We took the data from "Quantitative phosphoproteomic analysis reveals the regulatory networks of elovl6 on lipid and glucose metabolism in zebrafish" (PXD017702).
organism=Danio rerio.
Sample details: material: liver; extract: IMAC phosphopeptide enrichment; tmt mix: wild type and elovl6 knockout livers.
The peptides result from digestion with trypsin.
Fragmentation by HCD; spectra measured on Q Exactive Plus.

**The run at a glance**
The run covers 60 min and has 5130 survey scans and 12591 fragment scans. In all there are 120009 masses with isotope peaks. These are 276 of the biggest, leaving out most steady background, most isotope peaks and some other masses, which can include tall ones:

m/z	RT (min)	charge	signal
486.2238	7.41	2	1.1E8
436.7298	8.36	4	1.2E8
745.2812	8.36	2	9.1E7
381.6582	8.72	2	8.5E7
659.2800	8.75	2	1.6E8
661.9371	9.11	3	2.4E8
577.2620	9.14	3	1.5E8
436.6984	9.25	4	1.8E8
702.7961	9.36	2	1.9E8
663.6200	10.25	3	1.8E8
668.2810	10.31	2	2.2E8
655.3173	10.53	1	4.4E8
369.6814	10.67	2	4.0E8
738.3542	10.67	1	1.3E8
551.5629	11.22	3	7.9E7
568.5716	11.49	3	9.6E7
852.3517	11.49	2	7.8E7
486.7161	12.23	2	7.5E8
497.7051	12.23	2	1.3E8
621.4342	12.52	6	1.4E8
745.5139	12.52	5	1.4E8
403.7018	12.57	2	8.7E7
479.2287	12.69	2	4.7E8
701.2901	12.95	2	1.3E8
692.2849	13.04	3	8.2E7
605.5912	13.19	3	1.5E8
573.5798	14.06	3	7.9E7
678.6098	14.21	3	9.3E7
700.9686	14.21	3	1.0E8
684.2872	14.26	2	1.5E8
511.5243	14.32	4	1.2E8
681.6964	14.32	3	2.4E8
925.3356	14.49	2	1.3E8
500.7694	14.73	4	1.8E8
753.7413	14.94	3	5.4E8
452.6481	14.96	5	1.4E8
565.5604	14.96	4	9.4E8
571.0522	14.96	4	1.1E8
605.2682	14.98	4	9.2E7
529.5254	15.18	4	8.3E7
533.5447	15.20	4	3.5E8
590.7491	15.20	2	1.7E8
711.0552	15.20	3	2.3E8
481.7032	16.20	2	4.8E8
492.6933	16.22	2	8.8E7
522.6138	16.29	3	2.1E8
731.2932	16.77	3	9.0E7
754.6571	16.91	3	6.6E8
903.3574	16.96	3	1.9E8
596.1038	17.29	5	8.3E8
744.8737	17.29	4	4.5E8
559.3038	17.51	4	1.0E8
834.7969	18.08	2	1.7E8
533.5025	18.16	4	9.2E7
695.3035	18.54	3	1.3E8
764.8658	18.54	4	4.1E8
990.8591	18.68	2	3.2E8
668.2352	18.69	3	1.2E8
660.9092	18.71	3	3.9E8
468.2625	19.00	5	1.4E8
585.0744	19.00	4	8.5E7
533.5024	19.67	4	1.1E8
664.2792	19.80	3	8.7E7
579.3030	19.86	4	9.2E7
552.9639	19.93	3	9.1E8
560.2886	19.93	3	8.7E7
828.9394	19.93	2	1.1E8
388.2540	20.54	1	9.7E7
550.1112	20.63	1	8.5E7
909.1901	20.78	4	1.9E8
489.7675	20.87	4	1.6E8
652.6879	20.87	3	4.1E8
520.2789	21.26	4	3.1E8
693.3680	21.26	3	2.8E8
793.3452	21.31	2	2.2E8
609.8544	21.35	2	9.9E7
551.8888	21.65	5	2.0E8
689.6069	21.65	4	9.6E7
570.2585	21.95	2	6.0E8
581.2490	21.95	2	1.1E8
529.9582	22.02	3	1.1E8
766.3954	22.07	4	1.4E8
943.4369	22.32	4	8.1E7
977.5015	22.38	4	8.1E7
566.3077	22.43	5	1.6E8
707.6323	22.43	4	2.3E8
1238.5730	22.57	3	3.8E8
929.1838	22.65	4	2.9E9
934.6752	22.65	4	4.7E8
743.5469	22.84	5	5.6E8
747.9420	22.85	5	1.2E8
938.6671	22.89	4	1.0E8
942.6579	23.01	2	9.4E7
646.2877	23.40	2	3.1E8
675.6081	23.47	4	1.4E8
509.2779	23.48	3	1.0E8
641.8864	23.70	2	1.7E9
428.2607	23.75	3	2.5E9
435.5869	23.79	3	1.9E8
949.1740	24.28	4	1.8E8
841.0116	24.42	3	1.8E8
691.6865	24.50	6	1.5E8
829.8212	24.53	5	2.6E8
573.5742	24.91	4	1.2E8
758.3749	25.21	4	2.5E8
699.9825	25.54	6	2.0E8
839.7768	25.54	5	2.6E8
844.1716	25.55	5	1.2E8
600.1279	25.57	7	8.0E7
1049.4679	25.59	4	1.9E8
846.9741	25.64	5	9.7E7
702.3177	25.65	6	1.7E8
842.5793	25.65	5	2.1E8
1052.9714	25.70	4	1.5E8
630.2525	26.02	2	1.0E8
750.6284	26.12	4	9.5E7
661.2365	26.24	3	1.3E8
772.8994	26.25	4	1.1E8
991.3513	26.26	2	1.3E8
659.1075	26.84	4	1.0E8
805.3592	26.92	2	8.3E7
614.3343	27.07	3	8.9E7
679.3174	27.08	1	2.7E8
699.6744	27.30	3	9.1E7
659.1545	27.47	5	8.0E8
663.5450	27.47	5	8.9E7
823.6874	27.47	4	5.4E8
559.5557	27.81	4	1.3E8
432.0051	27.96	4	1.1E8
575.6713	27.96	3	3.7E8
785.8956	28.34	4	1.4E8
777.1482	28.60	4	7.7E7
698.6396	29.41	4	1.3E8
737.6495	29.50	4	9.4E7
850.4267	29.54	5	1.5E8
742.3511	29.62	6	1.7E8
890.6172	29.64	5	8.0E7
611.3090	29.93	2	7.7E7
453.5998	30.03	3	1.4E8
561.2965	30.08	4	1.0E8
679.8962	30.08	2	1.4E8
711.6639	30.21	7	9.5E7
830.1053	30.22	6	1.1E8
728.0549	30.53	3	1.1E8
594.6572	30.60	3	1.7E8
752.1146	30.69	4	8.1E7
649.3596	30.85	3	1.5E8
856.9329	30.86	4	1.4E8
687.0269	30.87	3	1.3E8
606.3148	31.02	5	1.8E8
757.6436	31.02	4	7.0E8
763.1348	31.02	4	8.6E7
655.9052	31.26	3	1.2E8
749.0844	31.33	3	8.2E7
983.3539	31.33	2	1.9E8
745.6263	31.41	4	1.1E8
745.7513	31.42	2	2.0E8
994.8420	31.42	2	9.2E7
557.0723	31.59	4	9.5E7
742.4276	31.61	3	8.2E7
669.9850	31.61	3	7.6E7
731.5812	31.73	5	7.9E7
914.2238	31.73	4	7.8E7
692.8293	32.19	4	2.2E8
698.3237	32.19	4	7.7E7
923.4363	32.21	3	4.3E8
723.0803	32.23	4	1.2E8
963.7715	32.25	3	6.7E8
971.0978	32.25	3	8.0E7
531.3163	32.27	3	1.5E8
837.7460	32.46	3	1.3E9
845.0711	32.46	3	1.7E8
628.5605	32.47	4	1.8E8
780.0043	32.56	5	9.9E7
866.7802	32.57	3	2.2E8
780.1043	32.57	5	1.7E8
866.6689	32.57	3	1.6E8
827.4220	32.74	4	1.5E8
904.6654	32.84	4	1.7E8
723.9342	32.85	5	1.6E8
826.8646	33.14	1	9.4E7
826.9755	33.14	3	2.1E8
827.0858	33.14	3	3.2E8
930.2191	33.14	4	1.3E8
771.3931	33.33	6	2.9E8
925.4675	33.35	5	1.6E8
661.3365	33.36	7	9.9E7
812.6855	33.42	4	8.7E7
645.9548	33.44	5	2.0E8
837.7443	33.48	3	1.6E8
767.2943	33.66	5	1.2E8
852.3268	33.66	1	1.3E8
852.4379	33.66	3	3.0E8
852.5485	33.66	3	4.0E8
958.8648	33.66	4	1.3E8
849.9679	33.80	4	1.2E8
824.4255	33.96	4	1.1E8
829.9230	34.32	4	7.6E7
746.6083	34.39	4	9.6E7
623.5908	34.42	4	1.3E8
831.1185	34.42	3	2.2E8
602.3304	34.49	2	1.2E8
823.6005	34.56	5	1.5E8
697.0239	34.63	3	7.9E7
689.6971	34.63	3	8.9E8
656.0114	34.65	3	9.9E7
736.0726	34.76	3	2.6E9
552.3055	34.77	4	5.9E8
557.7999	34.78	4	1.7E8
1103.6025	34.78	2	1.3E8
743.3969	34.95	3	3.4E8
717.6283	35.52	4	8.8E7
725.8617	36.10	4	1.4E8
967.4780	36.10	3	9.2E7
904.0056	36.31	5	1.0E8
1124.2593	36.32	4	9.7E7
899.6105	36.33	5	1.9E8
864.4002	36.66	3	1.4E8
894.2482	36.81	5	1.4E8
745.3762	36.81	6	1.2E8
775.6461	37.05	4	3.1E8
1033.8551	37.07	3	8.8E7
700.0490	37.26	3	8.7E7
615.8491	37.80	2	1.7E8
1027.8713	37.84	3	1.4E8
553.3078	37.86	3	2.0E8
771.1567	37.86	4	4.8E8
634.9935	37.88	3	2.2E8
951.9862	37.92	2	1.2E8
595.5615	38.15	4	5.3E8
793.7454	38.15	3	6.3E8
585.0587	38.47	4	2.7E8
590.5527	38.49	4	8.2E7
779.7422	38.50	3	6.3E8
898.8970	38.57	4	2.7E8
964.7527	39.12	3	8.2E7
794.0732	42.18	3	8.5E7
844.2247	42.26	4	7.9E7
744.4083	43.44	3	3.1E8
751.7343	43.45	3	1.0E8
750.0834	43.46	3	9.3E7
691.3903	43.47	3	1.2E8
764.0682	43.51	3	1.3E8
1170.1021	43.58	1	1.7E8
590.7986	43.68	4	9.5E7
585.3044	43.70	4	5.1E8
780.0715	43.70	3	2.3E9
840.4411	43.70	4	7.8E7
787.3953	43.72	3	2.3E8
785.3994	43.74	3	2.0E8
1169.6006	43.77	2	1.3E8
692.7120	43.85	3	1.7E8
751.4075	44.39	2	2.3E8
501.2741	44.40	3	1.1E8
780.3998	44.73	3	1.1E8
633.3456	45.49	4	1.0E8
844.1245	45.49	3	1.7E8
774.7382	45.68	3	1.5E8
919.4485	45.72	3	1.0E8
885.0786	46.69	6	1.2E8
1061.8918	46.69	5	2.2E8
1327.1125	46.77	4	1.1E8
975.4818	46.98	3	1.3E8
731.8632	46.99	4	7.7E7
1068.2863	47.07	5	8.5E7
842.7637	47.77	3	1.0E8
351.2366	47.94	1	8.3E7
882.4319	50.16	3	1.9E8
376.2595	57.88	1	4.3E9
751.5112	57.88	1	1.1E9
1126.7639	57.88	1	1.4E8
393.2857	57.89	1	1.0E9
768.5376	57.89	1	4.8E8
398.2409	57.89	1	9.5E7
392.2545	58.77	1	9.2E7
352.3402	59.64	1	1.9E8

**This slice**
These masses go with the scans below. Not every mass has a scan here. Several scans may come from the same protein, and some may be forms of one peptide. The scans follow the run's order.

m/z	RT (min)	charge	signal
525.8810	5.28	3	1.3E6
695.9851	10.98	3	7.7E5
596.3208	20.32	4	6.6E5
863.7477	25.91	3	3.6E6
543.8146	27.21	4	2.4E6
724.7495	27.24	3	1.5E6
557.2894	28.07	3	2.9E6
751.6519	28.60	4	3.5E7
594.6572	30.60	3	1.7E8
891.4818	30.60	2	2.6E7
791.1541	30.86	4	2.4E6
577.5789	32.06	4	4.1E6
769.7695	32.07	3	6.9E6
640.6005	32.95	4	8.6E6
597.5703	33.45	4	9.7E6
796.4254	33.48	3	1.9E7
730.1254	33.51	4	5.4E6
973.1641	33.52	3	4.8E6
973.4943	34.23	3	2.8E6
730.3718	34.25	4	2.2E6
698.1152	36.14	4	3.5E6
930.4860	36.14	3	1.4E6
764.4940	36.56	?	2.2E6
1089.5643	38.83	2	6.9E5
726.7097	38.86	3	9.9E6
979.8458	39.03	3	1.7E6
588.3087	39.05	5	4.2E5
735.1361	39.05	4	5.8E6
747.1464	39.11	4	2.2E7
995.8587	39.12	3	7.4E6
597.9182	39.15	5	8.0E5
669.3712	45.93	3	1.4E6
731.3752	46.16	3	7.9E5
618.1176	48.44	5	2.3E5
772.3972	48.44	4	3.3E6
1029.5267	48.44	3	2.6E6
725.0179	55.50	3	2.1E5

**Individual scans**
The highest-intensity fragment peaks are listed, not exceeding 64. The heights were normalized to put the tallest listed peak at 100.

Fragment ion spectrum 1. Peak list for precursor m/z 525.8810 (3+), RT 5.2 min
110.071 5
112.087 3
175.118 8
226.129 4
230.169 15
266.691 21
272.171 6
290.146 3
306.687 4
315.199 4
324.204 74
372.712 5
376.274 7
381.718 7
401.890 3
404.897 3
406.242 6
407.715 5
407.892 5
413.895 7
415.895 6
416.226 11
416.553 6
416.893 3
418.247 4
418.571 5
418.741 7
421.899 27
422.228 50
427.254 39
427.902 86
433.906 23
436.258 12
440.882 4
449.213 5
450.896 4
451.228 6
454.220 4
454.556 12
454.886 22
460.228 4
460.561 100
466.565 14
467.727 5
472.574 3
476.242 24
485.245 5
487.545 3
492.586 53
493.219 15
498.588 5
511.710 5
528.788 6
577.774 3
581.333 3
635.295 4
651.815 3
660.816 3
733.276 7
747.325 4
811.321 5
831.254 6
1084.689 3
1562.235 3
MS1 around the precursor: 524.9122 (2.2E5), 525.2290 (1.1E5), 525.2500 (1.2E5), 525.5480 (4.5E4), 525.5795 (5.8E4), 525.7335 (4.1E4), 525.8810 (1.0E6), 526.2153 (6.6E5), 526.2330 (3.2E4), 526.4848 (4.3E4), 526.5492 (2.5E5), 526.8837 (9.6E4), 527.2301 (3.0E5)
Best hit: no confident match

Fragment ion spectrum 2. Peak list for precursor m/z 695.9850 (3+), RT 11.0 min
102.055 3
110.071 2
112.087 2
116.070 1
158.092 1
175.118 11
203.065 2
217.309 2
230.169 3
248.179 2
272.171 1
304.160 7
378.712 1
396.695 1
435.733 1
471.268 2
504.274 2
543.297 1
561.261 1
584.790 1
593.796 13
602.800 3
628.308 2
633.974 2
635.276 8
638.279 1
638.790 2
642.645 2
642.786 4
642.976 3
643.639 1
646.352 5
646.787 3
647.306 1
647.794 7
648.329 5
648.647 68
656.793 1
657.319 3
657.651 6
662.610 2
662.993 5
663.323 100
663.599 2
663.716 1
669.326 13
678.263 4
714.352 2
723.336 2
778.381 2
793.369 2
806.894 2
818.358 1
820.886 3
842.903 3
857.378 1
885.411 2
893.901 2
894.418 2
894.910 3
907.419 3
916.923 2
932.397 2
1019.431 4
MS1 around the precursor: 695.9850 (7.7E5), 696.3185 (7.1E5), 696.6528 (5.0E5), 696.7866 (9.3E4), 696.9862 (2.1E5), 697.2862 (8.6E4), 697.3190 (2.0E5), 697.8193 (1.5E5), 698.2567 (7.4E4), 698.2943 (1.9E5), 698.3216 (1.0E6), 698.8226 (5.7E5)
Best hit: [TMT6plex]-ETT[Phospho]RGNVSNEQQEER - toss-up or [TMT6plex]-ET[Phospho]TRGNVSNEQQEER - toss-up
Positional isomers that this scan does not fully resolve.
Matched peaks (best match): 175.118: y1, 304.160: y2, 561.261: y4, 818.358: y6, 932.397: y7, 1019.431: y8, 723.336: y12++, 158.092: y1-NH3, 543.297: b3-H3PO4, 378.712: b5-H3PO4++, 435.733: b6-H3PO4++, 714.352: b11-H3PO4++, 778.381: b12-H3PO4++, 842.903: b13-H3PO4++, 907.419: b14-H3PO4++, 663.323: precursor-H3PO4+++, 102.055: immonium E, 112.087: immonium R-NH3, 230.169: cleaved tag

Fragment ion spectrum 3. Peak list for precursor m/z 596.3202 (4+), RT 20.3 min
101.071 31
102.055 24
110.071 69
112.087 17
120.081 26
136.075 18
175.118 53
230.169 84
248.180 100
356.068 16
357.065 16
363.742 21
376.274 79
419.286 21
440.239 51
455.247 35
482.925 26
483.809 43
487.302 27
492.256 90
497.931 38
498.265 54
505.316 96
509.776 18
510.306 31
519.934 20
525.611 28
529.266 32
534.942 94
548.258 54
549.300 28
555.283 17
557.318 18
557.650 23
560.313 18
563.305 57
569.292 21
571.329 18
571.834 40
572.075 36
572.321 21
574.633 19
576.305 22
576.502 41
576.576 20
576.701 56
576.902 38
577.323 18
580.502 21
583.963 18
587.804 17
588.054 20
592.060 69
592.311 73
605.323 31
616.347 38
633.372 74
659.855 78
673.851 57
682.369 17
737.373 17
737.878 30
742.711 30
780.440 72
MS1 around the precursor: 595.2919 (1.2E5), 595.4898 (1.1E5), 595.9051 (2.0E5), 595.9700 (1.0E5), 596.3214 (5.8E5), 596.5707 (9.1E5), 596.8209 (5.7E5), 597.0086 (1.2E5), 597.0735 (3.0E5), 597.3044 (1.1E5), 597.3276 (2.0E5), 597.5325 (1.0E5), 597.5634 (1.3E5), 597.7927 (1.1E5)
Best hit: [TMT6plex]-K[TMT6plex]LHEY[Phospho]HQQFQEK[TMT6plex] - near certain
Matched peaks: 376.274: y1, 505.316: y2, 633.372: y3, 780.440: y4, 419.286: b3++, 483.809: b4++, 605.323: b5++, 673.851: b6++, 737.878: b7++, 492.256: b7+++, 534.942: b8+++, 583.963: b9+++, 487.302: y2-H2O, 616.347: y3-NH3, 509.776: y6-H2O++, 592.060: precursor-NH3++++, 101.071: immonium Q, 102.055: immonium E, 110.071: immonium H, 120.081: immonium F, 136.075: immonium Y, 230.169: cleaved tag, 592.311: precursor-NH3++++ M+1

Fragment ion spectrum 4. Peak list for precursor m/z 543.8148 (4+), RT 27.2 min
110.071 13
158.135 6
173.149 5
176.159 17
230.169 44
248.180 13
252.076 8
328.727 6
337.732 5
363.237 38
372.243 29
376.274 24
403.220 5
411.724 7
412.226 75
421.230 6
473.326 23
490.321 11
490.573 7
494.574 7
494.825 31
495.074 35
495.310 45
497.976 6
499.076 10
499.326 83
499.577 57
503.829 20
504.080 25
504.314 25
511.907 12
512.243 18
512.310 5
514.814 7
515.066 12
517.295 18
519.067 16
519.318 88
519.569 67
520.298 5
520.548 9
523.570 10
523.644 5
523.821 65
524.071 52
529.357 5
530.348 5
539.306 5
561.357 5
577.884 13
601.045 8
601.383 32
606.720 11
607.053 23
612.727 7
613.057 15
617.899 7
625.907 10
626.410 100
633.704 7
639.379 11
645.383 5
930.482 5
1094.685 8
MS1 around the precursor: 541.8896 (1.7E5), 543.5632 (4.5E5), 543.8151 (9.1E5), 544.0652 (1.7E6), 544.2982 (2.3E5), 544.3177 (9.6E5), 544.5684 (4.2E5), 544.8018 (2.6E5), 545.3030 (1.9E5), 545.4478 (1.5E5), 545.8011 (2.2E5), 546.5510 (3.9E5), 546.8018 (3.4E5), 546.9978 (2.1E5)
Best hit: [TMT6plex]-S[Phospho]K[TMT6plex]S[Phospho]PPK[TMT6plex]VPQK[TMT6plex] - near certain
Matched peaks: 376.274: y1, 601.383: y3, 529.357: y5++, 577.884: y6++, 626.410: y7++, 617.899: y7-NH3++, 328.727: b2-H3PO4++, 412.226: b3-H3PO4++, 519.318: precursor-H3PO4++++, 539.306: precursor-H2O++++, 230.169: cleaved tag, 519.569: precursor-H3PO4++++ M+1

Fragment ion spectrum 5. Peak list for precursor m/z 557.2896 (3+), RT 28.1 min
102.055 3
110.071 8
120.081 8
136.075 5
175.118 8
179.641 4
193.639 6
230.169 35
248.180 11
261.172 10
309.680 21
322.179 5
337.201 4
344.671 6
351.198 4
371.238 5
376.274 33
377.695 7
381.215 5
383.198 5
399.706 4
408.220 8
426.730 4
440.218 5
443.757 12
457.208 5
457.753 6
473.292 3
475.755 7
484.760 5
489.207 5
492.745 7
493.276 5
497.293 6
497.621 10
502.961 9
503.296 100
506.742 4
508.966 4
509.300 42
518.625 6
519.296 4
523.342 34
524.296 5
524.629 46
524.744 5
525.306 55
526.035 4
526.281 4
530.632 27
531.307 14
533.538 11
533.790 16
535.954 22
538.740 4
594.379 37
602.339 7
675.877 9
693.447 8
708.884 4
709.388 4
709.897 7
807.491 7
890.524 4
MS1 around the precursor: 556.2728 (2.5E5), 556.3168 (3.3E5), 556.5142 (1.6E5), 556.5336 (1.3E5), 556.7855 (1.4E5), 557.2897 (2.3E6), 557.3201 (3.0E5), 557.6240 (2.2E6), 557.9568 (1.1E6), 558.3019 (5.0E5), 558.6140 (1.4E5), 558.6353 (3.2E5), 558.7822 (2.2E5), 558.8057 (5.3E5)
Best hit: [TMT6plex]-RYS[Phospho]M[Oxidation]NVAFK[TMT6plex] - near certain
Matched peaks: 376.274: y1, 523.342: y2, 594.379: y3, 693.447: y4, 807.491: y5, 193.639: b1++, 489.207: b5++, 538.740: b6++, 890.524: y6-CH4SO, 309.680: b3-H3PO4++, 383.198: b4-H3PO4++, 440.218: b5-H3PO4++, 524.629: precursor-H3PO4+++, 535.954: precursor-CH4SO+++, 120.081: immonium F, 136.075: immonium Y, 230.169: cleaved tag

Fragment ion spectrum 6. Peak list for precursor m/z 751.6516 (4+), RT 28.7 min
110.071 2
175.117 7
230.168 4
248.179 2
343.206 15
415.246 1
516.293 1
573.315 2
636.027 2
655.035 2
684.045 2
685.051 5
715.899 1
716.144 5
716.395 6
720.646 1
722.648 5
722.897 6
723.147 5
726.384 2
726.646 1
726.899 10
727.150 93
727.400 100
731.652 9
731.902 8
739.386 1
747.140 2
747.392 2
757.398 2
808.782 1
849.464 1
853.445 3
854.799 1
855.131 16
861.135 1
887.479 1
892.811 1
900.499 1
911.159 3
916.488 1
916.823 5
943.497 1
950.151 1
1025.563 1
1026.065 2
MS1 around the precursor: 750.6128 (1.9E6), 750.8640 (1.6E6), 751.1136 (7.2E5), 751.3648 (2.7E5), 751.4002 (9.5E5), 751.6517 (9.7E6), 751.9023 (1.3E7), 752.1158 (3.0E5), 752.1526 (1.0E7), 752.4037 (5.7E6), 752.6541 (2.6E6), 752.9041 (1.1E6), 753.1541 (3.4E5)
Best hit: [TMT6plex]-GQTGPSVSGPK[TMT6plex]PFTPRPTATAS[Phospho]PAR - likely or [TMT6plex]-GQTGPSVSGPK[TMT6plex]PFTPRPTAT[Phospho]ASPAR - long shot or [TMT6plex]-GQTGPSVSGPK[TMT6plex]PFTPRPT[Phospho]ATASPAR - long shot
Positional isomers that this scan does not fully resolve.
Matched peaks (best match): 175.117: y1, 343.206: y3, 415.246: b2, 516.293: b3, 573.315: b4, 757.398: b6, 943.497: b8, 900.499: b14++, 685.051: b16+++, 853.445: y9-H3PO4, 726.384: y14-H3PO4++, 1025.563: y18-H3PO4++, 739.386: b6-H2O, 727.150: precursor-H3PO4++++, 747.140: precursor-H2O++++, 747.392: precursor-NH3++++, 230.168: cleaved tag, 727.400: precursor-H3PO4++++ M+1, 1026.065: y18-H3PO4++ M+1

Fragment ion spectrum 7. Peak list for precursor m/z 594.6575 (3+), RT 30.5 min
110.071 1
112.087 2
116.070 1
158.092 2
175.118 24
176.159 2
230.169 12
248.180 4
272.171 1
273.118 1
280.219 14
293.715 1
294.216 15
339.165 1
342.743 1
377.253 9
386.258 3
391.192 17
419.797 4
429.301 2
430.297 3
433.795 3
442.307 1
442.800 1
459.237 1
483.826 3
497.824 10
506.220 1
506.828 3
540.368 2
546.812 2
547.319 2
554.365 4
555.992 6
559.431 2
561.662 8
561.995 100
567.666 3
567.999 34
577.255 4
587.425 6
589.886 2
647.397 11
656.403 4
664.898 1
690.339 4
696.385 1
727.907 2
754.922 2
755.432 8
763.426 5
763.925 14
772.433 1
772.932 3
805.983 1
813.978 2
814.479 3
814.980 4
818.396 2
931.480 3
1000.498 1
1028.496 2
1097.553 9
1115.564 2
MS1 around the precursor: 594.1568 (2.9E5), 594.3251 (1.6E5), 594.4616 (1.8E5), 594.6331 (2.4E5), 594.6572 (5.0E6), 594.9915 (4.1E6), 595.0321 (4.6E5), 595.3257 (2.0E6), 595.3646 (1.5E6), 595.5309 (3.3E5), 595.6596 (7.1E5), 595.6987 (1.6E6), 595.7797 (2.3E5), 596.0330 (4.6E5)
Best hit: [TMT6plex]-K[TMT6plex]PS[Phospho]LQIADTDR - near certain
Matched peaks: 175.118: y1, 391.192: y3, 506.220: y4, 577.255: y5, 690.339: y6, 818.396: y7, 931.480: y8, 587.425: b1, 294.216: b1++, 342.743: b2++, 546.812: b5++, 696.385: b8++, 158.092: y1-NH3, 273.118: y2-NH3, 1000.498: y9-H3PO4, 1097.553: y10-H3PO4, 377.253: b3-H3PO4++, 433.795: b4-H3PO4++, 497.824: b5-H3PO4++, 554.365: b6-H3PO4++, 589.886: b7-H3PO4++, 647.397: b8-H3PO4++, 755.432: b10-H3PO4++, 559.431: a1, 561.995: precursor-H3PO4+++, 112.087: immonium R-NH3, 230.169: cleaved tag, 547.319: b5++ M+1

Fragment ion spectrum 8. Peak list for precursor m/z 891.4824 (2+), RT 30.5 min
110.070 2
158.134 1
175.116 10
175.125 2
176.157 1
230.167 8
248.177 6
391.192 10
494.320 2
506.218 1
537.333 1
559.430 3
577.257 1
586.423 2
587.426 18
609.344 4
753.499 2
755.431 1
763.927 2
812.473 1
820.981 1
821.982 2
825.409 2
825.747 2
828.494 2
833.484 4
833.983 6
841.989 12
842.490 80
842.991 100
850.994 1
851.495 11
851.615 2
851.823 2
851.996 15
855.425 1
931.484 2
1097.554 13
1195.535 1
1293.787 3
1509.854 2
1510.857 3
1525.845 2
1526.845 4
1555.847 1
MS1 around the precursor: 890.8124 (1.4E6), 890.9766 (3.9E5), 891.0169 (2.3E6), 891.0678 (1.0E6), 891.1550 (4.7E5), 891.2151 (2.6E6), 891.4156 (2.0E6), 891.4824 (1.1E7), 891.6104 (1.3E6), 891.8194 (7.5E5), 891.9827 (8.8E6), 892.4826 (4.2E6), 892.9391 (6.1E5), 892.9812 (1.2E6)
The same neutral mass as scan 7, in a different charge state and at about the same time. Recurring here: scan 7's b1, y1, y3, y4, y5 and y8.
Best hit: [TMT6plex]-K[TMT6plex]PS[Phospho]LQIADTDR - near certain
Matched peaks: 175.116: y1, 391.192: y3, 506.218: y4, 577.257: y5, 931.484: y8, 1195.535: y10, 587.426: b1, 1097.554: y10-H3PO4, 753.499: b3-H3PO4, 1293.787: b8-H3PO4, 1509.854: b10-H3PO4, 755.431: b10-H3PO4++, 559.430: a1, 842.490: precursor-H3PO4++, 842.991: precursor-H3PO4++ M+1, 1510.857: b10-H3PO4 M+1

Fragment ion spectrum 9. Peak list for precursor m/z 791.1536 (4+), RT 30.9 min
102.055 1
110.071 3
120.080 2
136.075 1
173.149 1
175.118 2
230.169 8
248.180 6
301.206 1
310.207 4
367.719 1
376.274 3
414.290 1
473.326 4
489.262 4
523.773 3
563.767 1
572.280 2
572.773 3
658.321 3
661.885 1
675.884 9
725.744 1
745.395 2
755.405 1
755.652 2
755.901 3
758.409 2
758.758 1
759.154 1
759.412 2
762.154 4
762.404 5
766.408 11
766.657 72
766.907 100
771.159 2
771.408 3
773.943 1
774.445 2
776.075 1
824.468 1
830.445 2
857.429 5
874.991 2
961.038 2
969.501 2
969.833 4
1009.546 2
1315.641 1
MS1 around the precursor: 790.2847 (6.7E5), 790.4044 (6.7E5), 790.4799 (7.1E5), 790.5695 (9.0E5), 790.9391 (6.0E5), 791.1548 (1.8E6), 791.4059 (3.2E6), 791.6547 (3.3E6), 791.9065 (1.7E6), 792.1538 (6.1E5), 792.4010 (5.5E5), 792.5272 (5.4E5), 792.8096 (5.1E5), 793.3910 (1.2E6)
Best hit: [TMT6plex]-ALTGEEYK[TMT6plex]PVTTPGN[Deamidated]S[Phospho]GGEDK[TMT6plex]SR - very likely
Matched peaks: 175.118: y1, 310.207: y3++, 367.719: y4++, 489.262: y7++, 301.206: b1, 414.290: b2, 830.445: b6, 675.884: b8++, 773.943: b10++, 824.468: b11++, 874.991: b12++, 1009.546: b15++, 523.773: y8-H3PO4++, 1315.641: y11-H3PO4, 658.321: y11-H3PO4++, 857.429: y15-H3PO4++, 766.657: precursor-H3PO4++++, 102.055: immonium E, 136.075: immonium Y, 230.169: cleaved tag, 766.907: precursor-H3PO4++++ M+1, 774.445: b10++ M+1

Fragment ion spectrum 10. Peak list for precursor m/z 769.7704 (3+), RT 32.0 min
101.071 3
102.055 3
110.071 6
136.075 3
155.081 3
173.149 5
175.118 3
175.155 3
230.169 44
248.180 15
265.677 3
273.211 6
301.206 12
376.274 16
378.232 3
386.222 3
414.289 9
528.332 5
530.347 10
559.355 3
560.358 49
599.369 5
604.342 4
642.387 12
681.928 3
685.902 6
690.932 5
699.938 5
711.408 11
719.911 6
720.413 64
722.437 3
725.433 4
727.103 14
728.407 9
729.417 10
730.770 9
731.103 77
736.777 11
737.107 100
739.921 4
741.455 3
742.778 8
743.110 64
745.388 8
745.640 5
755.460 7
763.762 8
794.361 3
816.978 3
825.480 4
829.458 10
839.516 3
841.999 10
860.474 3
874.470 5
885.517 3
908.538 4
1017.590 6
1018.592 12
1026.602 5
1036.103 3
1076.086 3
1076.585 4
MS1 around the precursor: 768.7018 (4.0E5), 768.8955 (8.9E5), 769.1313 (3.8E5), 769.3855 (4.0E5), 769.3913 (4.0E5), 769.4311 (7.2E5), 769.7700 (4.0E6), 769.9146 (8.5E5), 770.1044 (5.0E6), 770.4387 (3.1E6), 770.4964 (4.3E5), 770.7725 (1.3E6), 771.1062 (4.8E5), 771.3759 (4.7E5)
Best hit: [TMT6plex]-ALNAETPK[TMT6plex]SS[Phospho]PLPSK[TMT6plex] - near certain
Matched peaks: 376.274: y1, 560.358: y3, 739.921: y9++, 301.206: b1, 414.289: b2, 528.332: b3, 599.369: b4, 728.407: b5, 829.458: b6, 642.387: b8++, 685.902: b9++, 874.470: b12++, 839.516: y6-H3PO4, 690.932: y9-H3PO4++, 741.455: y10-H3PO4++, 720.413: b10-H3PO4++, 825.480: b12-H3PO4++, 273.211: a1, 737.107: precursor-H3PO4+++, 763.762: precursor-H2O+++, 102.055: immonium E, 230.169: cleaved tag

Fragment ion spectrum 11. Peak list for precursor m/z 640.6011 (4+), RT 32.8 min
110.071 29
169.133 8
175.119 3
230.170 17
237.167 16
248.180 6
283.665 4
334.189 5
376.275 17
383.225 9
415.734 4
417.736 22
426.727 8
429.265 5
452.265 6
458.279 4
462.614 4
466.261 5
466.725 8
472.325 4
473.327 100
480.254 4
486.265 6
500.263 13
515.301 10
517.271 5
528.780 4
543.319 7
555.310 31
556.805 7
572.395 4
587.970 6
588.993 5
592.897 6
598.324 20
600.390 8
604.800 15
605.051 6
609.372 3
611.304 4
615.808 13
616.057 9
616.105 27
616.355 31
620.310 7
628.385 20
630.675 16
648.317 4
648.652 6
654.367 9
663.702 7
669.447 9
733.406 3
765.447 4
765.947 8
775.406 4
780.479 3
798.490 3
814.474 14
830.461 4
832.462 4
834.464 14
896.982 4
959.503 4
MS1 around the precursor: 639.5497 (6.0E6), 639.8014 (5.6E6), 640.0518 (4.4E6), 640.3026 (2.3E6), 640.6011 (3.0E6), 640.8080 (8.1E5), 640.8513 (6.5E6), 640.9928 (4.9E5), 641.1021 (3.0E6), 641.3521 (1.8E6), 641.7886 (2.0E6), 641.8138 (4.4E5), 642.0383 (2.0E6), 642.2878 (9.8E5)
Best hit: [TMT6plex]-VEGIHS[Phospho]PPK[TMT6plex]YDEPVPK[TMT6plex] - near certain
Matched peaks: 376.275: y1, 473.327: y2, 237.167: y2++, 572.395: y3, 669.447: y4, 798.490: y5, 765.947: y9++, 814.474: y10++, 543.319: y10+++, 458.279: b2, 515.301: b3, 628.385: b4, 765.447: b5, 383.225: b5++, 466.725: b6++, 587.970: b11+++, 780.479: y5-H2O, 834.464: b6-H3PO4, 417.736: b6-H3PO4++, 466.261: b7-H3PO4++, 733.406: b9-H2O++, 832.462: b11-H3PO4++, 896.982: b12-H3PO4++, 600.390: a4, 616.105: precursor-H3PO4++++, 830.461: internal PPK[TMT6plex]YD, 959.503: internal PPK[TMT6plex]YDE, 110.071: immonium H, 230.170: cleaved tag, 616.355: precursor-H3PO4++++ M+1

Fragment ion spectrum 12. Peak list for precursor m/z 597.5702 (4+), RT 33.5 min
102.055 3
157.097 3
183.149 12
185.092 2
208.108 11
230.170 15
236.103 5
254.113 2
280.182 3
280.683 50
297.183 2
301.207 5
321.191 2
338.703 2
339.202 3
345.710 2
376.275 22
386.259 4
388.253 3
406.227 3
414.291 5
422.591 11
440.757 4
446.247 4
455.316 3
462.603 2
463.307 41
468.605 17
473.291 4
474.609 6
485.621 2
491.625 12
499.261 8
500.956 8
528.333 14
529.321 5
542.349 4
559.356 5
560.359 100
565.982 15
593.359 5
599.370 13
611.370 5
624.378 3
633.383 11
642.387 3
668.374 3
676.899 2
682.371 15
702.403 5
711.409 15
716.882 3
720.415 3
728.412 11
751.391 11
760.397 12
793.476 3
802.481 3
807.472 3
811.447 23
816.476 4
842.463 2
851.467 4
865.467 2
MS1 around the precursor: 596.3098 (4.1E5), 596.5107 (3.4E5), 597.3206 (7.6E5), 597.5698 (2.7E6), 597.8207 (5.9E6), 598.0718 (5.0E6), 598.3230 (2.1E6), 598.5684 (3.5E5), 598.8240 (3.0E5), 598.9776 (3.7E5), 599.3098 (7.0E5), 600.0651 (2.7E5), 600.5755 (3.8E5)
Against scan 10, this peptide measures about 79.96 Da heavier. The peaks in common include scan 10's b1, b2, b3, b4, b5, y1 and y3. Moved by the same mass, divided by the ion's charge: scan 10's b8++ to 682.371.
Best hit: [TMT6plex]-ALNAET[Phospho]PK[TMT6plex]SS[Phospho]PLPSK[TMT6plex] - very likely or [TMT6plex]-ALNAET[Phospho]PK[TMT6plex]S[Phospho]SPLPSK[TMT6plex] - long shot
Positional isomers that this scan does not fully resolve.
Matched peaks (best match): 376.275: y1, 463.307: y2, 560.359: y3, 280.683: y3++, 301.207: b1, 414.291: b2, 528.333: b3, 599.370: b4, 728.412: b5, 682.371: b8++, 542.349: y3-H2O, 811.447: b6-H3PO4, 633.383: b8-H3PO4++, 676.899: b9-H3PO4++, 716.882: b9-H2O++, 760.397: b10-H3PO4++, 865.467: b12-H3PO4++, 157.097: internal PS-CO, 185.092: internal PS, 455.316: internal PK[TMT6plex], 102.055: immonium E, 230.170: cleaved tag

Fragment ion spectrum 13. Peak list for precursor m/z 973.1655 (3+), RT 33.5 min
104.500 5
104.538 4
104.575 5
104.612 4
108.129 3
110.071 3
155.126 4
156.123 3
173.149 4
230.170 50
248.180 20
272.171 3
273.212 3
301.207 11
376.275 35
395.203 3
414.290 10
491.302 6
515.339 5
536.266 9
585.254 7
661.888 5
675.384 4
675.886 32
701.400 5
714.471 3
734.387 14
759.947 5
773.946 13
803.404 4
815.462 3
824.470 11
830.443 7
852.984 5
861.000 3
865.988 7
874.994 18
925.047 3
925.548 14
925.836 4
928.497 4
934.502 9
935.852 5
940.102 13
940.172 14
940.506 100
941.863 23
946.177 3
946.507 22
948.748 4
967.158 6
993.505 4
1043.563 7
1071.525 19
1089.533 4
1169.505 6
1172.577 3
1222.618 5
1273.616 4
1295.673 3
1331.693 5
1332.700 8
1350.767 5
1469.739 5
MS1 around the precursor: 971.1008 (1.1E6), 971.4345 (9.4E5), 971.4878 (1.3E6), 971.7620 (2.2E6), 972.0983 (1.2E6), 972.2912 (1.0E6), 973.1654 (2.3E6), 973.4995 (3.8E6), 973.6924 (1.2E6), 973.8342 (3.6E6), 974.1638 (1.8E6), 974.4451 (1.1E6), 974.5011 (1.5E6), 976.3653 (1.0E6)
Compared with scan 9, the neutral mass is about 244.11 Da lighter. The peaks in common include scan 9's b1, b2, b6, b8++, b10++, b11++ and b12++.
Best hit: [TMT6plex]-ALTGEEYK[TMT6plex]PVTTPGNS[Phospho]GGEDK[TMT6plex] - near certain
Matched peaks: 376.275: y1, 491.302: y2, 734.387: y5, 1169.505: y9, 585.254: y9++, 301.207: b1, 414.290: b2, 515.339: b3, 701.400: b5, 830.443: b6, 993.505: b7, 1350.767: b8, 675.886: b8++, 773.946: b10++, 824.470: b11++, 874.994: b12++, 803.404: y6-H3PO4, 1071.525: y9-H3PO4, 536.266: y9-H3PO4++, 1172.577: y10-H3PO4, 1273.616: y11-H3PO4, 1469.739: y13-H3PO4, 815.462: b11-H2O++, 865.988: b12-H2O++, 1043.563: b16-H3PO4++, 1222.618: b20-H3PO4++, 273.212: a1, 940.506: precursor-H3PO4+++, 967.158: precursor-H2O+++, 230.170: cleaved tag

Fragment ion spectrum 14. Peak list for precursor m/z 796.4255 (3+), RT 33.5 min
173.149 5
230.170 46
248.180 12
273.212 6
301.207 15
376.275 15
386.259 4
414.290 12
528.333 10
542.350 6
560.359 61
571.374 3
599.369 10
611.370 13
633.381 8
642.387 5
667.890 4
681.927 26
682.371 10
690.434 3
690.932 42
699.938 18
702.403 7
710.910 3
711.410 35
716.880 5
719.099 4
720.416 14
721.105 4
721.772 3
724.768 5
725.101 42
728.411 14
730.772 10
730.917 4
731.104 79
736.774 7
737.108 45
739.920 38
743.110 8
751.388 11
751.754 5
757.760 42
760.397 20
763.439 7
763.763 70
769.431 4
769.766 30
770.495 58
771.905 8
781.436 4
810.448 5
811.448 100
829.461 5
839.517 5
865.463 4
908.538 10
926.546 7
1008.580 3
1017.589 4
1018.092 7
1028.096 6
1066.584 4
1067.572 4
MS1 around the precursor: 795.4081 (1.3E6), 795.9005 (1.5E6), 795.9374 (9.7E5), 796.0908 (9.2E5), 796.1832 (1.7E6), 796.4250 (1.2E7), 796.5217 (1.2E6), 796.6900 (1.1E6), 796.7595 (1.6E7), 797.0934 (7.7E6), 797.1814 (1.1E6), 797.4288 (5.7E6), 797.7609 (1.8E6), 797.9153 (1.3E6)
Same neutral mass as scan 12, at another charge and at about the same time. Shared peaks include that scan's b1, b2, b3, b4, b5, b8++, y1 and y3.
Best hit: [TMT6plex]-ALNAET[Phospho]PK[TMT6plex]SS[Phospho]PLPSK[TMT6plex] - likely or [TMT6plex]-ALNAET[Phospho]PK[TMT6plex]S[Phospho]SPLPSK[TMT6plex] - long shot
Positional isomers that this scan does not fully resolve.
Matched peaks (best match): 376.275: y1, 560.359: y3, 770.495: y5, 739.920: y9++, 301.207: b1, 414.290: b2, 528.333: b3, 599.369: b4, 728.411: b5, 682.371: b8++, 542.350: y3-H2O, 839.517: y6-H3PO4, 926.546: y7-H3PO4, 690.932: y9-H3PO4++, 730.917: y9-H2O++, 781.436: y10-H3PO4++, 811.448: b6-H3PO4, 633.381: b8-H3PO4++, 716.880: b9-H2O++, 760.397: b10-H3PO4++, 865.463: b12-H3PO4++, 273.212: a1, 571.374: a4, 763.763: precursor-H3PO4+++, 230.170: cleaved tag

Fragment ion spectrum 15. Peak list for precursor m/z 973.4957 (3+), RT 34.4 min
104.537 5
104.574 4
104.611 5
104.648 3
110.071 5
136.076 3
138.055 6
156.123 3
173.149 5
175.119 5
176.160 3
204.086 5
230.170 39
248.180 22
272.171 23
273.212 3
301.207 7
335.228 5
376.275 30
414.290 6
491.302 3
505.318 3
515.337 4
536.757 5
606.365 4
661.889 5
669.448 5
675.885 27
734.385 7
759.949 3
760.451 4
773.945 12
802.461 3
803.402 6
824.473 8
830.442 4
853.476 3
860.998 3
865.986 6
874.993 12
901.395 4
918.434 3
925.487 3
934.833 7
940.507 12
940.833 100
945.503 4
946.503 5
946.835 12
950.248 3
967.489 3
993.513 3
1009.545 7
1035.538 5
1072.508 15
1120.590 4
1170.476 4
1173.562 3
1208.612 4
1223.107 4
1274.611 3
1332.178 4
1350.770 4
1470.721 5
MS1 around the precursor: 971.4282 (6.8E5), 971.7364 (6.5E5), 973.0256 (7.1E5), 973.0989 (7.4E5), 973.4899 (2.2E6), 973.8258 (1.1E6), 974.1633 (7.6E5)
Relative to scan 13, the neutral mass is about 0.99 Da heavier. The peaks in common include scan 13's b8, b8++, b10++, b11++, b12++, y1, y2 and y5. Shifted by that mass: that scan's y9 to 1170.476.
Best hit: [TMT6plex]-ALTGEEYK[TMT6plex]PVTTPGN[Deamidated]S[Phospho]GGEDK[TMT6plex] - very likely
Matched peaks: 376.275: y1, 491.302: y2, 734.385: y5, 901.395: y6, 1170.476: y9, 301.207: b1, 414.290: b2, 515.337: b3, 830.442: b6, 993.513: b7, 1350.770: b8, 675.885: b8++, 773.945: b10++, 824.473: b11++, 874.993: b12++, 1009.545: b15++, 803.402: y6-H3PO4, 918.434: y7-H3PO4, 1072.508: y9-H3PO4, 536.757: y9-H3PO4++, 1173.562: y10-H3PO4, 1274.611: y11-H3PO4, 1470.721: y13-H3PO4, 865.986: b12-H2O++, 1223.107: b20-H3PO4++, 273.212: a1, 940.833: precursor-H3PO4+++, 967.489: precursor-H2O+++, 136.076: immonium Y, 230.170: cleaved tag

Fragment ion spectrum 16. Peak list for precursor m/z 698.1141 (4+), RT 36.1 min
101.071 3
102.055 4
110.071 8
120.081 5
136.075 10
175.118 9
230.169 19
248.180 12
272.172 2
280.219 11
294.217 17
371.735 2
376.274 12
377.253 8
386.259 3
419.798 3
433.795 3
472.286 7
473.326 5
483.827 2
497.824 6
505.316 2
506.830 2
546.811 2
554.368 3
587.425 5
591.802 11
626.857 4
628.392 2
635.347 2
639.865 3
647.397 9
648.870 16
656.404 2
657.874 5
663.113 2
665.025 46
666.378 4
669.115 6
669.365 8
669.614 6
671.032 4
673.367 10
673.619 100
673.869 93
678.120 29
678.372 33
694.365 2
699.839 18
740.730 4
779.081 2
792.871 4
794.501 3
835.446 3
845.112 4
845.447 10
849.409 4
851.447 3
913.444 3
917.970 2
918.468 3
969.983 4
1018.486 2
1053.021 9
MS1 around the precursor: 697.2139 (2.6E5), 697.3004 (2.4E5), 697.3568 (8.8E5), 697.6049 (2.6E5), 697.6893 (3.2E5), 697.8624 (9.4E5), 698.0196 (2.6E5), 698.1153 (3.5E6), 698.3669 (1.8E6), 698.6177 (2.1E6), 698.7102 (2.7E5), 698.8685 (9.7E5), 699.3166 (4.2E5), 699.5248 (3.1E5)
Compared with scan 7, the neutral mass is about 1007.48 Da heavier. Recurring here: that scan's b1, b1++, b5++ and y1.
Best hit: [TMT6plex]-K[TMT6plex]PS[Phospho]LQIADTDRNNYYPISR - near certain
Matched peaks: 175.118: y1, 472.286: y4, 635.347: y5, 591.802: y9++, 699.839: y11++, 792.871: y13++, 849.409: y14++, 913.444: y15++, 969.983: y16++, 587.425: b1, 294.217: b1++, 546.811: b5++, 1053.021: y18-H3PO4++, 377.253: b3-H3PO4++, 433.795: b4-H3PO4++, 497.824: b5-H3PO4++, 554.368: b6-H3PO4++, 647.397: b8-H3PO4++, 673.619: precursor-H3PO4++++, 101.071: immonium Q, 136.075: immonium Y, 230.169: cleaved tag, 673.869: precursor-H3PO4++++ M+1

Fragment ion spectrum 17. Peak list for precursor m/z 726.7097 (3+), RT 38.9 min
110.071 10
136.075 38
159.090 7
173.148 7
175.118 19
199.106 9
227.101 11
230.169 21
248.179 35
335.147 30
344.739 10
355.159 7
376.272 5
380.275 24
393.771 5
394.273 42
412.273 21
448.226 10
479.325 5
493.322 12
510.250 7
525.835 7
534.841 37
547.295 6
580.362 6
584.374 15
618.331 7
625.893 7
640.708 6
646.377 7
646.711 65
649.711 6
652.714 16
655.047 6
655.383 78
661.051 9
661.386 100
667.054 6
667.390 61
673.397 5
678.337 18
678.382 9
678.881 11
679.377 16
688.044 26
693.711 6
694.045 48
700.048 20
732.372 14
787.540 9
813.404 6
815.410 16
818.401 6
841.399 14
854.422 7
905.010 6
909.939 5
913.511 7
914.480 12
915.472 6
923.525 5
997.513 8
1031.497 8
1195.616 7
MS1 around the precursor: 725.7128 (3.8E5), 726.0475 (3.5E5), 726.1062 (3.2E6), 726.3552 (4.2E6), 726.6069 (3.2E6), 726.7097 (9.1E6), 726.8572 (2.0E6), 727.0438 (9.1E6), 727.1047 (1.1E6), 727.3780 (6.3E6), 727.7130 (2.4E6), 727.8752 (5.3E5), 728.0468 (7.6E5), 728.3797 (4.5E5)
Best hit: [TMT6plex]-TK[TMT6plex]VPTT[Phospho]VT[Phospho]NAVSWR - very likely
Matched peaks: 175.118: y1, 448.226: y3, 547.295: y4, 618.331: y5, 732.372: y6, 344.739: b2++, 787.540: b3, 394.273: b3++, 493.322: b5++, 815.410: y7-H3PO4, 914.480: y8-H3PO4, 534.841: b6-H3PO4++, 584.374: b7-H3PO4++, 694.045: precursor-H3PO4+++, 159.090: immonium W, 230.169: cleaved tag

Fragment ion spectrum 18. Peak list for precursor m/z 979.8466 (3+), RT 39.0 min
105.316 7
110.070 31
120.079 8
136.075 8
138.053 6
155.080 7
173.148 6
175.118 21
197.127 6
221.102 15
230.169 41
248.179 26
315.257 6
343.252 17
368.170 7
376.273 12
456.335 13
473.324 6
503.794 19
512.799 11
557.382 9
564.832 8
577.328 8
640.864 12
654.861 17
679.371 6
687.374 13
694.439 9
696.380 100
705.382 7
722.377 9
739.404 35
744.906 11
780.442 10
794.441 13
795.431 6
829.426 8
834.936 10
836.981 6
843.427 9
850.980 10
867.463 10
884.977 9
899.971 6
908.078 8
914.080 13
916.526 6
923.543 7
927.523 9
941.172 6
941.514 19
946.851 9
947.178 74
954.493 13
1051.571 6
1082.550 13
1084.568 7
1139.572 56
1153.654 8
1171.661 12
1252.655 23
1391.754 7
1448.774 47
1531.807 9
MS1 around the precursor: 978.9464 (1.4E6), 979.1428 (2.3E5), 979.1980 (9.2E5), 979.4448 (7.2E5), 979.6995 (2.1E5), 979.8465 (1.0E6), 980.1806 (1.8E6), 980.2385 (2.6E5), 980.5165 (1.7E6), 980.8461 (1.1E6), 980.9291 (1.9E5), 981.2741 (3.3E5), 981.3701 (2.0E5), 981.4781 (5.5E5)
Best hit: [TMT6plex]-LITHTQTFHT[Phospho]PVIGGASGAPPLGAER - near certain
Matched peaks: 175.118: y1, 739.404: y7, 867.463: y9, 954.493: y10, 1082.550: y12, 1139.572: y13, 1252.655: y14, 1448.774: y16, 343.252: b1, 456.335: b2, 557.382: b3, 694.439: b4, 923.543: b6, 512.799: b7++, 1171.661: b8, 654.861: b9++, 843.427: b12++, 899.971: b13++, 722.377: y7-NH3, 1531.807: y17-H3PO4, 834.936: y18-H3PO4++, 503.794: b7-H2O++, 1153.654: b8-H2O, 577.328: b8-H2O++, 1391.754: b10-H3PO4, 696.380: b10-H3PO4++, 744.906: b11-H3PO4++, 794.441: b12-H3PO4++, 850.980: b13-H3PO4++, 315.257: a1, 947.178: precursor-H3PO4+++, 197.127: internal PV, 110.070: immonium H, 120.079: immonium F, 230.169: cleaved tag

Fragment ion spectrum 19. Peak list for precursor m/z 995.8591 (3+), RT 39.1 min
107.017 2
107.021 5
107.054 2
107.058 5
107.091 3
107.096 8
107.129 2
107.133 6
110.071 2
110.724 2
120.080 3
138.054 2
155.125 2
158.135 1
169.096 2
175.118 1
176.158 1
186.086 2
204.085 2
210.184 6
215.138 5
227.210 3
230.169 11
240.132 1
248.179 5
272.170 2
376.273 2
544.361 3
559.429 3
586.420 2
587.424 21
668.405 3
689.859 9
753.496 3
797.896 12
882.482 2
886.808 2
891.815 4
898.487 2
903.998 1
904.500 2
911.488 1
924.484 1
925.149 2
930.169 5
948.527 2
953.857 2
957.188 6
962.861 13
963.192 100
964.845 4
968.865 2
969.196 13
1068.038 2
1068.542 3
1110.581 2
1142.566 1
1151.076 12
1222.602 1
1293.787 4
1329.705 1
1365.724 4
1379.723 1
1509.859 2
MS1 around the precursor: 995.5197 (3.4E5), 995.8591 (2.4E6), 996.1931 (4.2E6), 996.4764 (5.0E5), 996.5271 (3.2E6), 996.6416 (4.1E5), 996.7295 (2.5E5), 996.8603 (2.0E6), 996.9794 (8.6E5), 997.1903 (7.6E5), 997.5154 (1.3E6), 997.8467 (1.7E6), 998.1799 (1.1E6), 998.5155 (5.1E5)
Compared with scan 16, the neutral mass is about 196.13 Da heavier. Shared peaks include that scan's b1. Moved by the same mass, divided by the ion's charge: scan 16's y4 to 668.405 (y6 here), y9++ to 689.859 (y11++ here), y11++ to 797.896 (y13++ here), y16++ to 1068.038 (y18++ here).
Best hit: [TMT6plex]-K[TMT6plex]PS[Phospho]LQIADTDRNNYYPISRPV - very likely
Matched peaks: 215.138: y2, 668.405: y6, 1222.602: y10, 689.859: y11++, 797.896: y13++, 1068.038: y18++, 587.424: b1, 753.496: b3-H3PO4, 1293.787: b8-H3PO4, 1509.859: b10-H3PO4, 1110.581: b15-H3PO4++, 559.429: a1, 963.192: precursor-H3PO4+++, 230.169: cleaved tag, 1068.542: y18++ M+1

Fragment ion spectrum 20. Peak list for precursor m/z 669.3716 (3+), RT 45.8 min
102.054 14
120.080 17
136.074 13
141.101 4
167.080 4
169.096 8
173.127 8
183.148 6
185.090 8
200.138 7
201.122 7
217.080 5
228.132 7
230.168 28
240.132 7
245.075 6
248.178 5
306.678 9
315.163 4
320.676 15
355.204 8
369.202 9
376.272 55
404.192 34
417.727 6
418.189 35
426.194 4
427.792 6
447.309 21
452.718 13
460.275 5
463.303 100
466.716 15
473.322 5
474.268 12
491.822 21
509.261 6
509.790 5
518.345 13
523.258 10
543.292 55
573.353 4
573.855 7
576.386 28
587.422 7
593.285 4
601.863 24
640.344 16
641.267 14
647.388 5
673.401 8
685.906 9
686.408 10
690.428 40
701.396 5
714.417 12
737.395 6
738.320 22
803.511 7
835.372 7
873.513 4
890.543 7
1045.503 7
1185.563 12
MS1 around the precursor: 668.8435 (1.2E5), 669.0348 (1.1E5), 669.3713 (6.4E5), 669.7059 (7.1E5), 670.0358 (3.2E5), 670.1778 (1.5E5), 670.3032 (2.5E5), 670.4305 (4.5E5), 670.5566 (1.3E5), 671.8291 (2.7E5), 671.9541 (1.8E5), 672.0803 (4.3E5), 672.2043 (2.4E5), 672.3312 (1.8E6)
Best hit: [TMT6plex]-TET[Phospho]PPPLASLNISK[TMT6plex] - likely or [TMT6plex]-T[Phospho]ETPPPLASLNISK[TMT6plex] - long shot
Positional isomers that this scan does not fully resolve.
Matched peaks (best match): 376.272: y1, 463.303: y2, 576.386: y3, 690.428: y4, 803.511: y5, 890.543: y6, 641.267: b3, 738.320: b4, 835.372: b5, 1045.503: b7, 673.401: y4-NH3, 873.513: y6-NH3, 543.292: b3-H3PO4, 640.344: b4-H3PO4, 737.395: b5-H3PO4, 1185.563: b9-H2O, 173.127: internal SL-CO, 200.138: internal LN-CO, 201.122: internal SL, 228.132: internal LN, 315.163: internal SLN, 102.054: immonium E, 230.168: cleaved tag

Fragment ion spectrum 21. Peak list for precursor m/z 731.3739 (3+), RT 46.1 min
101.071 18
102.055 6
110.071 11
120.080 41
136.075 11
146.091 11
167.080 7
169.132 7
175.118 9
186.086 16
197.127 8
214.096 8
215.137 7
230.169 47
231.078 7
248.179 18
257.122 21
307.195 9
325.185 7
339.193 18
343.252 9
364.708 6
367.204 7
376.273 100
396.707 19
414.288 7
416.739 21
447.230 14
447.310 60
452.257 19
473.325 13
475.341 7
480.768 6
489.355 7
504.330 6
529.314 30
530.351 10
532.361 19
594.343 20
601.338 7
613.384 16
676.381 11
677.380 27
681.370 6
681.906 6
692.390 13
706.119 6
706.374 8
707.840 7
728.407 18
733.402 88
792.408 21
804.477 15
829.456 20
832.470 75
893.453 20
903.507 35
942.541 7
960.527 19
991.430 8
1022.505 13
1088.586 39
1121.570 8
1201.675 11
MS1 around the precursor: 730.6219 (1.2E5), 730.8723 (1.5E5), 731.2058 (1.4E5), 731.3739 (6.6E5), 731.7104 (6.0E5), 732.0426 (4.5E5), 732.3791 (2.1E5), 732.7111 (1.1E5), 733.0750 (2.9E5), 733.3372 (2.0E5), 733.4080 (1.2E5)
Best hit: [TMT6plex]-LADFGVAGQLTDT[Phospho]M[Oxidation]AK[TMT6plex] - near certain
Matched peaks: 376.273: y1, 447.310: y2, 594.343: y3, 991.430: y6, 343.252: b1, 414.288: b2, 529.314: b3, 676.381: b4, 733.402: b5, 832.470: b6, 903.507: b7, 960.527: b8, 1088.586: b9, 1201.675: b10, 677.380: y4-H3PO4, 339.193: y4-H3PO4++, 792.408: y5-H3PO4, 396.707: y5-H3PO4++, 893.453: y6-H3PO4, 447.230: y6-H3PO4++, 681.370: y11-H3PO4++, 804.477: a6, 186.086: internal GQ, 197.127: internal LT-H2O, 215.137: internal LT, 257.122: internal AGQ, 101.071: immonium Q, 120.080: immonium F, 230.169: cleaved tag

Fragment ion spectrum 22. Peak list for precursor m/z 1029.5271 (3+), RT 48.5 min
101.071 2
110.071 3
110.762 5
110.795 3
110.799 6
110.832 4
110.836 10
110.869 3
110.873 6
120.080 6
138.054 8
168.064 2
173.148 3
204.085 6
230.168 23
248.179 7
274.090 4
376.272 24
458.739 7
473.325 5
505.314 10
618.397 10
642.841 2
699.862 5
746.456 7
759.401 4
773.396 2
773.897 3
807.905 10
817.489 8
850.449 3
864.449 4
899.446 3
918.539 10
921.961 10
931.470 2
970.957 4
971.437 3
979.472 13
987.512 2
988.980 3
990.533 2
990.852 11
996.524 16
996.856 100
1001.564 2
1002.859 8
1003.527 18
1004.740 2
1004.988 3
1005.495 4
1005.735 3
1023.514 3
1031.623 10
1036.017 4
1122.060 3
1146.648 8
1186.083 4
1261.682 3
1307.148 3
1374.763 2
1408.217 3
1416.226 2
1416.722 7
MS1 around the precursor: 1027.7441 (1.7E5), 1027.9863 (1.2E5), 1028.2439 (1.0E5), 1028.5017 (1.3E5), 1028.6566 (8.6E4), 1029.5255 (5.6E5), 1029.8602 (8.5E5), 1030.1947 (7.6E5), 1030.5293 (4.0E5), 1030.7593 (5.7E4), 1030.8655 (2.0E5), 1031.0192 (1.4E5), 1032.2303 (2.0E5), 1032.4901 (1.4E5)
Best hit: [TMT6plex]-GGNSQSRPLASNFS[Phospho]LDDITAQLEK[TMT6plex] - near certain
Matched peaks: 376.272: y1, 505.314: y2, 618.397: y3, 746.456: y4, 817.489: y5, 918.539: y6, 1031.623: y7, 1146.648: y8, 1261.682: y9, 1374.763: y10, 458.739: b7++, 642.841: b11++, 699.862: b12++, 773.396: b13++, 970.957: b16++, 899.446: b7-NH3, 807.905: b14-H3PO4++, 864.449: b15-H3PO4++, 921.961: b16-H3PO4++, 979.472: b17-H3PO4++, 1036.017: b18-H3PO4++, 1122.060: b20-H3PO4++, 1186.083: b21-H3PO4++, 1307.148: b23-H3PO4++, 996.856: precursor-H3PO4+++, 1023.514: precursor-H2O+++, 101.071: immonium Q, 120.080: immonium F, 230.168: cleaved tag, 773.897: b13++ M+1

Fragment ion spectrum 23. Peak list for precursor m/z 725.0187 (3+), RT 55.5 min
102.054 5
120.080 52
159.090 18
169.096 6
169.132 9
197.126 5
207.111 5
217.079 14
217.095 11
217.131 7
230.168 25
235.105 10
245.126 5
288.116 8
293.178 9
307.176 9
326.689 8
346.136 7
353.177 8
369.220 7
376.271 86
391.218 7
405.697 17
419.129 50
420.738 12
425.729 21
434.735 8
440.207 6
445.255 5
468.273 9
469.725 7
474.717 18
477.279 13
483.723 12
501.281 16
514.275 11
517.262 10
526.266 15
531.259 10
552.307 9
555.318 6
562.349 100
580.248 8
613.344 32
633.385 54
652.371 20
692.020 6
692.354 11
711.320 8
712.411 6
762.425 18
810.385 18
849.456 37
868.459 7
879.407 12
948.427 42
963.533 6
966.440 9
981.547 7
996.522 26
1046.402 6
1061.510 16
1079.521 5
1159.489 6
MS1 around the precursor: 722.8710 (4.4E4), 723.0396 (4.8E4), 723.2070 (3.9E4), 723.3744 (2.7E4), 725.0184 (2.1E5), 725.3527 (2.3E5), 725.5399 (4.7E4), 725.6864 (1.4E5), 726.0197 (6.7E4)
Best hit: [TMT6plex]-SQS[Phospho]VVS[Phospho]SIFSEAWK[TMT6plex] - very likely
Matched peaks: 376.271: y1, 562.349: y2, 633.385: y3, 762.425: y4, 849.456: y5, 996.522: y6, 445.255: b2, 711.320: b4, 810.385: b5, 514.275: b3-H3PO4, 613.344: b4-H3PO4, 712.411: b5-H3PO4, 879.407: b6-H3PO4, 966.440: b7-H3PO4, 1046.402: b7-H2O, 1079.521: b8-H3PO4, 1159.489: b8-H2O, 692.354: precursor-H3PO4+++, 207.111: internal FS-CO, 217.079: internal SE, 217.095: internal FS-H2O, 235.105: internal FS, 288.116: internal SEA, 102.054: immonium E, 120.080: immonium F, 159.090: immonium W, 230.168: cleaved tag

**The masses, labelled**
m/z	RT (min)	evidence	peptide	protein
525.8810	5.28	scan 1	no label	-
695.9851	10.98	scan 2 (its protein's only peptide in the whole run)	[TMT6plex]-ETT[Phospho]RGNVSNEQQEER (site uncertain)	si:dkey-182g1.3 (rests on one peptide)
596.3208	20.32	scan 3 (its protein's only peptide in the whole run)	[TMT6plex]-K[TMT6plex]LHEY[Phospho]HQQFQEK[TMT6plex]	pik3r1 (rests on one peptide)
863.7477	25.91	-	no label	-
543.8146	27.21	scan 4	[TMT6plex]-S[Phospho]K[TMT6plex]S[Phospho]PPK[TMT6plex]VPQK[TMT6plex]	si:ch211-271b14.1
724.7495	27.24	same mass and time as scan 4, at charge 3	[TMT6plex]-S[Phospho]K[TMT6plex]S[Phospho]PPK[TMT6plex]VPQK[TMT6plex]	si:ch211-271b14.1
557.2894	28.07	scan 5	[TMT6plex]-RYS[Phospho]M[Oxidation]NVAFK[TMT6plex]	mepceb
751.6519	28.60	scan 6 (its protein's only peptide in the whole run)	[TMT6plex]-GQTGPSVSGPK[TMT6plex]PFTPRPTATAS[Phospho]PAR (site uncertain)	cap1 (rests on one peptide)
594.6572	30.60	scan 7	[TMT6plex]-K[TMT6plex]PS[Phospho]LQIADTDR	plpp2a
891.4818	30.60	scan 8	[TMT6plex]-K[TMT6plex]PS[Phospho]LQIADTDR	plpp2a
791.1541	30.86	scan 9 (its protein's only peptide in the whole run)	[TMT6plex]-ALTGEEYK[TMT6plex]PVTTPGN[Deamidated]S[Phospho]GGEDK[TMT6plex]SR	eprs1 (rests on one peptide)
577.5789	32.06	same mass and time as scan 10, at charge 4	[TMT6plex]-ALNAETPK[TMT6plex]SS[Phospho]PLPSK[TMT6plex]	mepceb
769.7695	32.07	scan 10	[TMT6plex]-ALNAETPK[TMT6plex]SS[Phospho]PLPSK[TMT6plex]	mepceb
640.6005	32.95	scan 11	[TMT6plex]-VEGIHS[Phospho]PPK[TMT6plex]YDEPVPK[TMT6plex]	si:ch211-271b14.1
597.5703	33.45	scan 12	[TMT6plex]-ALNAET[Phospho]PK[TMT6plex]SS[Phospho]PLPSK[TMT6plex] (site uncertain)	mepceb
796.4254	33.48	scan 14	[TMT6plex]-ALNAET[Phospho]PK[TMT6plex]SS[Phospho]PLPSK[TMT6plex] (site uncertain)	mepceb
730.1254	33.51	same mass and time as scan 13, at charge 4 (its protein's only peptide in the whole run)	[TMT6plex]-ALTGEEYK[TMT6plex]PVTTPGNS[Phospho]GGEDK[TMT6plex]	eprs1 (rests on one peptide)
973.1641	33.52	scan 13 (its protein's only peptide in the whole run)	[TMT6plex]-ALTGEEYK[TMT6plex]PVTTPGNS[Phospho]GGEDK[TMT6plex]	eprs1 (rests on one peptide)
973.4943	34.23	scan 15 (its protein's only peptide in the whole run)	[TMT6plex]-ALTGEEYK[TMT6plex]PVTTPGN[Deamidated]S[Phospho]GGEDK[TMT6plex]	eprs1 (rests on one peptide)
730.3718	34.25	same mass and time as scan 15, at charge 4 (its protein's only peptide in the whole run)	[TMT6plex]-ALTGEEYK[TMT6plex]PVTTPGN[Deamidated]S[Phospho]GGEDK[TMT6plex]	eprs1 (rests on one peptide)
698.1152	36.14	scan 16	[TMT6plex]-K[TMT6plex]PS[Phospho]LQIADTDRNNYYPISR	plpp2a
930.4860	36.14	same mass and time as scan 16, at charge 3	[TMT6plex]-K[TMT6plex]PS[Phospho]LQIADTDRNNYYPISR	plpp2a
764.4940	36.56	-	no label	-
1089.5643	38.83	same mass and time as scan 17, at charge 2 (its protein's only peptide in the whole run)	[TMT6plex]-TK[TMT6plex]VPTT[Phospho]VT[Phospho]NAVSWR	ap1m2 (rests on one peptide)
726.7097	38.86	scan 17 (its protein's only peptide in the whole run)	[TMT6plex]-TK[TMT6plex]VPTT[Phospho]VT[Phospho]NAVSWR	ap1m2 (rests on one peptide)
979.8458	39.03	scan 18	[TMT6plex]-LITHTQTFHT[Phospho]PVIGGASGAPPLGAER	mepceb
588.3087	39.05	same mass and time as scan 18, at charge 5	[TMT6plex]-LITHTQTFHT[Phospho]PVIGGASGAPPLGAER	mepceb
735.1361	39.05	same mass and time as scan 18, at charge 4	[TMT6plex]-LITHTQTFHT[Phospho]PVIGGASGAPPLGAER	mepceb
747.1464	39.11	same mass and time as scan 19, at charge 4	[TMT6plex]-K[TMT6plex]PS[Phospho]LQIADTDRNNYYPISRPV	plpp2a
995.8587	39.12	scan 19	[TMT6plex]-K[TMT6plex]PS[Phospho]LQIADTDRNNYYPISRPV	plpp2a
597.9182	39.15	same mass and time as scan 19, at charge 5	[TMT6plex]-K[TMT6plex]PS[Phospho]LQIADTDRNNYYPISRPV	plpp2a
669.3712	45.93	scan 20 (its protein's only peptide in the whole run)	[TMT6plex]-TET[Phospho]PPPLASLNISK[TMT6plex] (site uncertain)	lsm12a (rests on one peptide)
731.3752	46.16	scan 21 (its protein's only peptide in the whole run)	[TMT6plex]-LADFGVAGQLTDT[Phospho]M[Oxidation]AK[TMT6plex]	stk3 (rests on one peptide)
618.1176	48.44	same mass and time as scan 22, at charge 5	[TMT6plex]-GGNSQSRPLASNFS[Phospho]LDDITAQLEK[TMT6plex]	raph1b
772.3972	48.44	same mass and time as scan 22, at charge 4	[TMT6plex]-GGNSQSRPLASNFS[Phospho]LDDITAQLEK[TMT6plex]	raph1b
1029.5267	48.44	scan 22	[TMT6plex]-GGNSQSRPLASNFS[Phospho]LDDITAQLEK[TMT6plex]	raph1b
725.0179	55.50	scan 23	[TMT6plex]-SQS[Phospho]VVS[Phospho]SIFSEAWK[TMT6plex]	raph1b

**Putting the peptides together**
- Scans 4 and 11: 2 peptides of Uncharacterized protein LOC777712 (si:ch211-271b14.1, A0A8M1NAN1). These scans cover residues 98-107 and 308-323 of its 914 residues.
- Scans 5, 10, 12, 14 and 18: 3 peptides of 7SK snRNA methylphosphate capping enzyme-like (mepceb, A0ACD6B6H6). These scans cover residues 83-91, 137-151 and 316-341 of its 629 residues.
- Scans 7, 8, 16 and 19: 3 peptides of Phospholipid phosphatase 2 (plpp2a, E7F890). These scans cover residues 267-287 of its 287 residues.
- Scans 9, 13 and 15: 2 peptides of Bifunctional glutamate/proline--tRNA ligase (eprs1, A0A8M3ARK1). These scans cover residues 1120-1142 of its 1690 residues.
- Scans 22 and 23: 2 peptides of Ras-associated and pleckstrin homology domains-containing protein 1b isoform 1 (raph1b, A0A8M3AQ39). These scans cover residues 151-174 and 640-653 of its 1565 residues.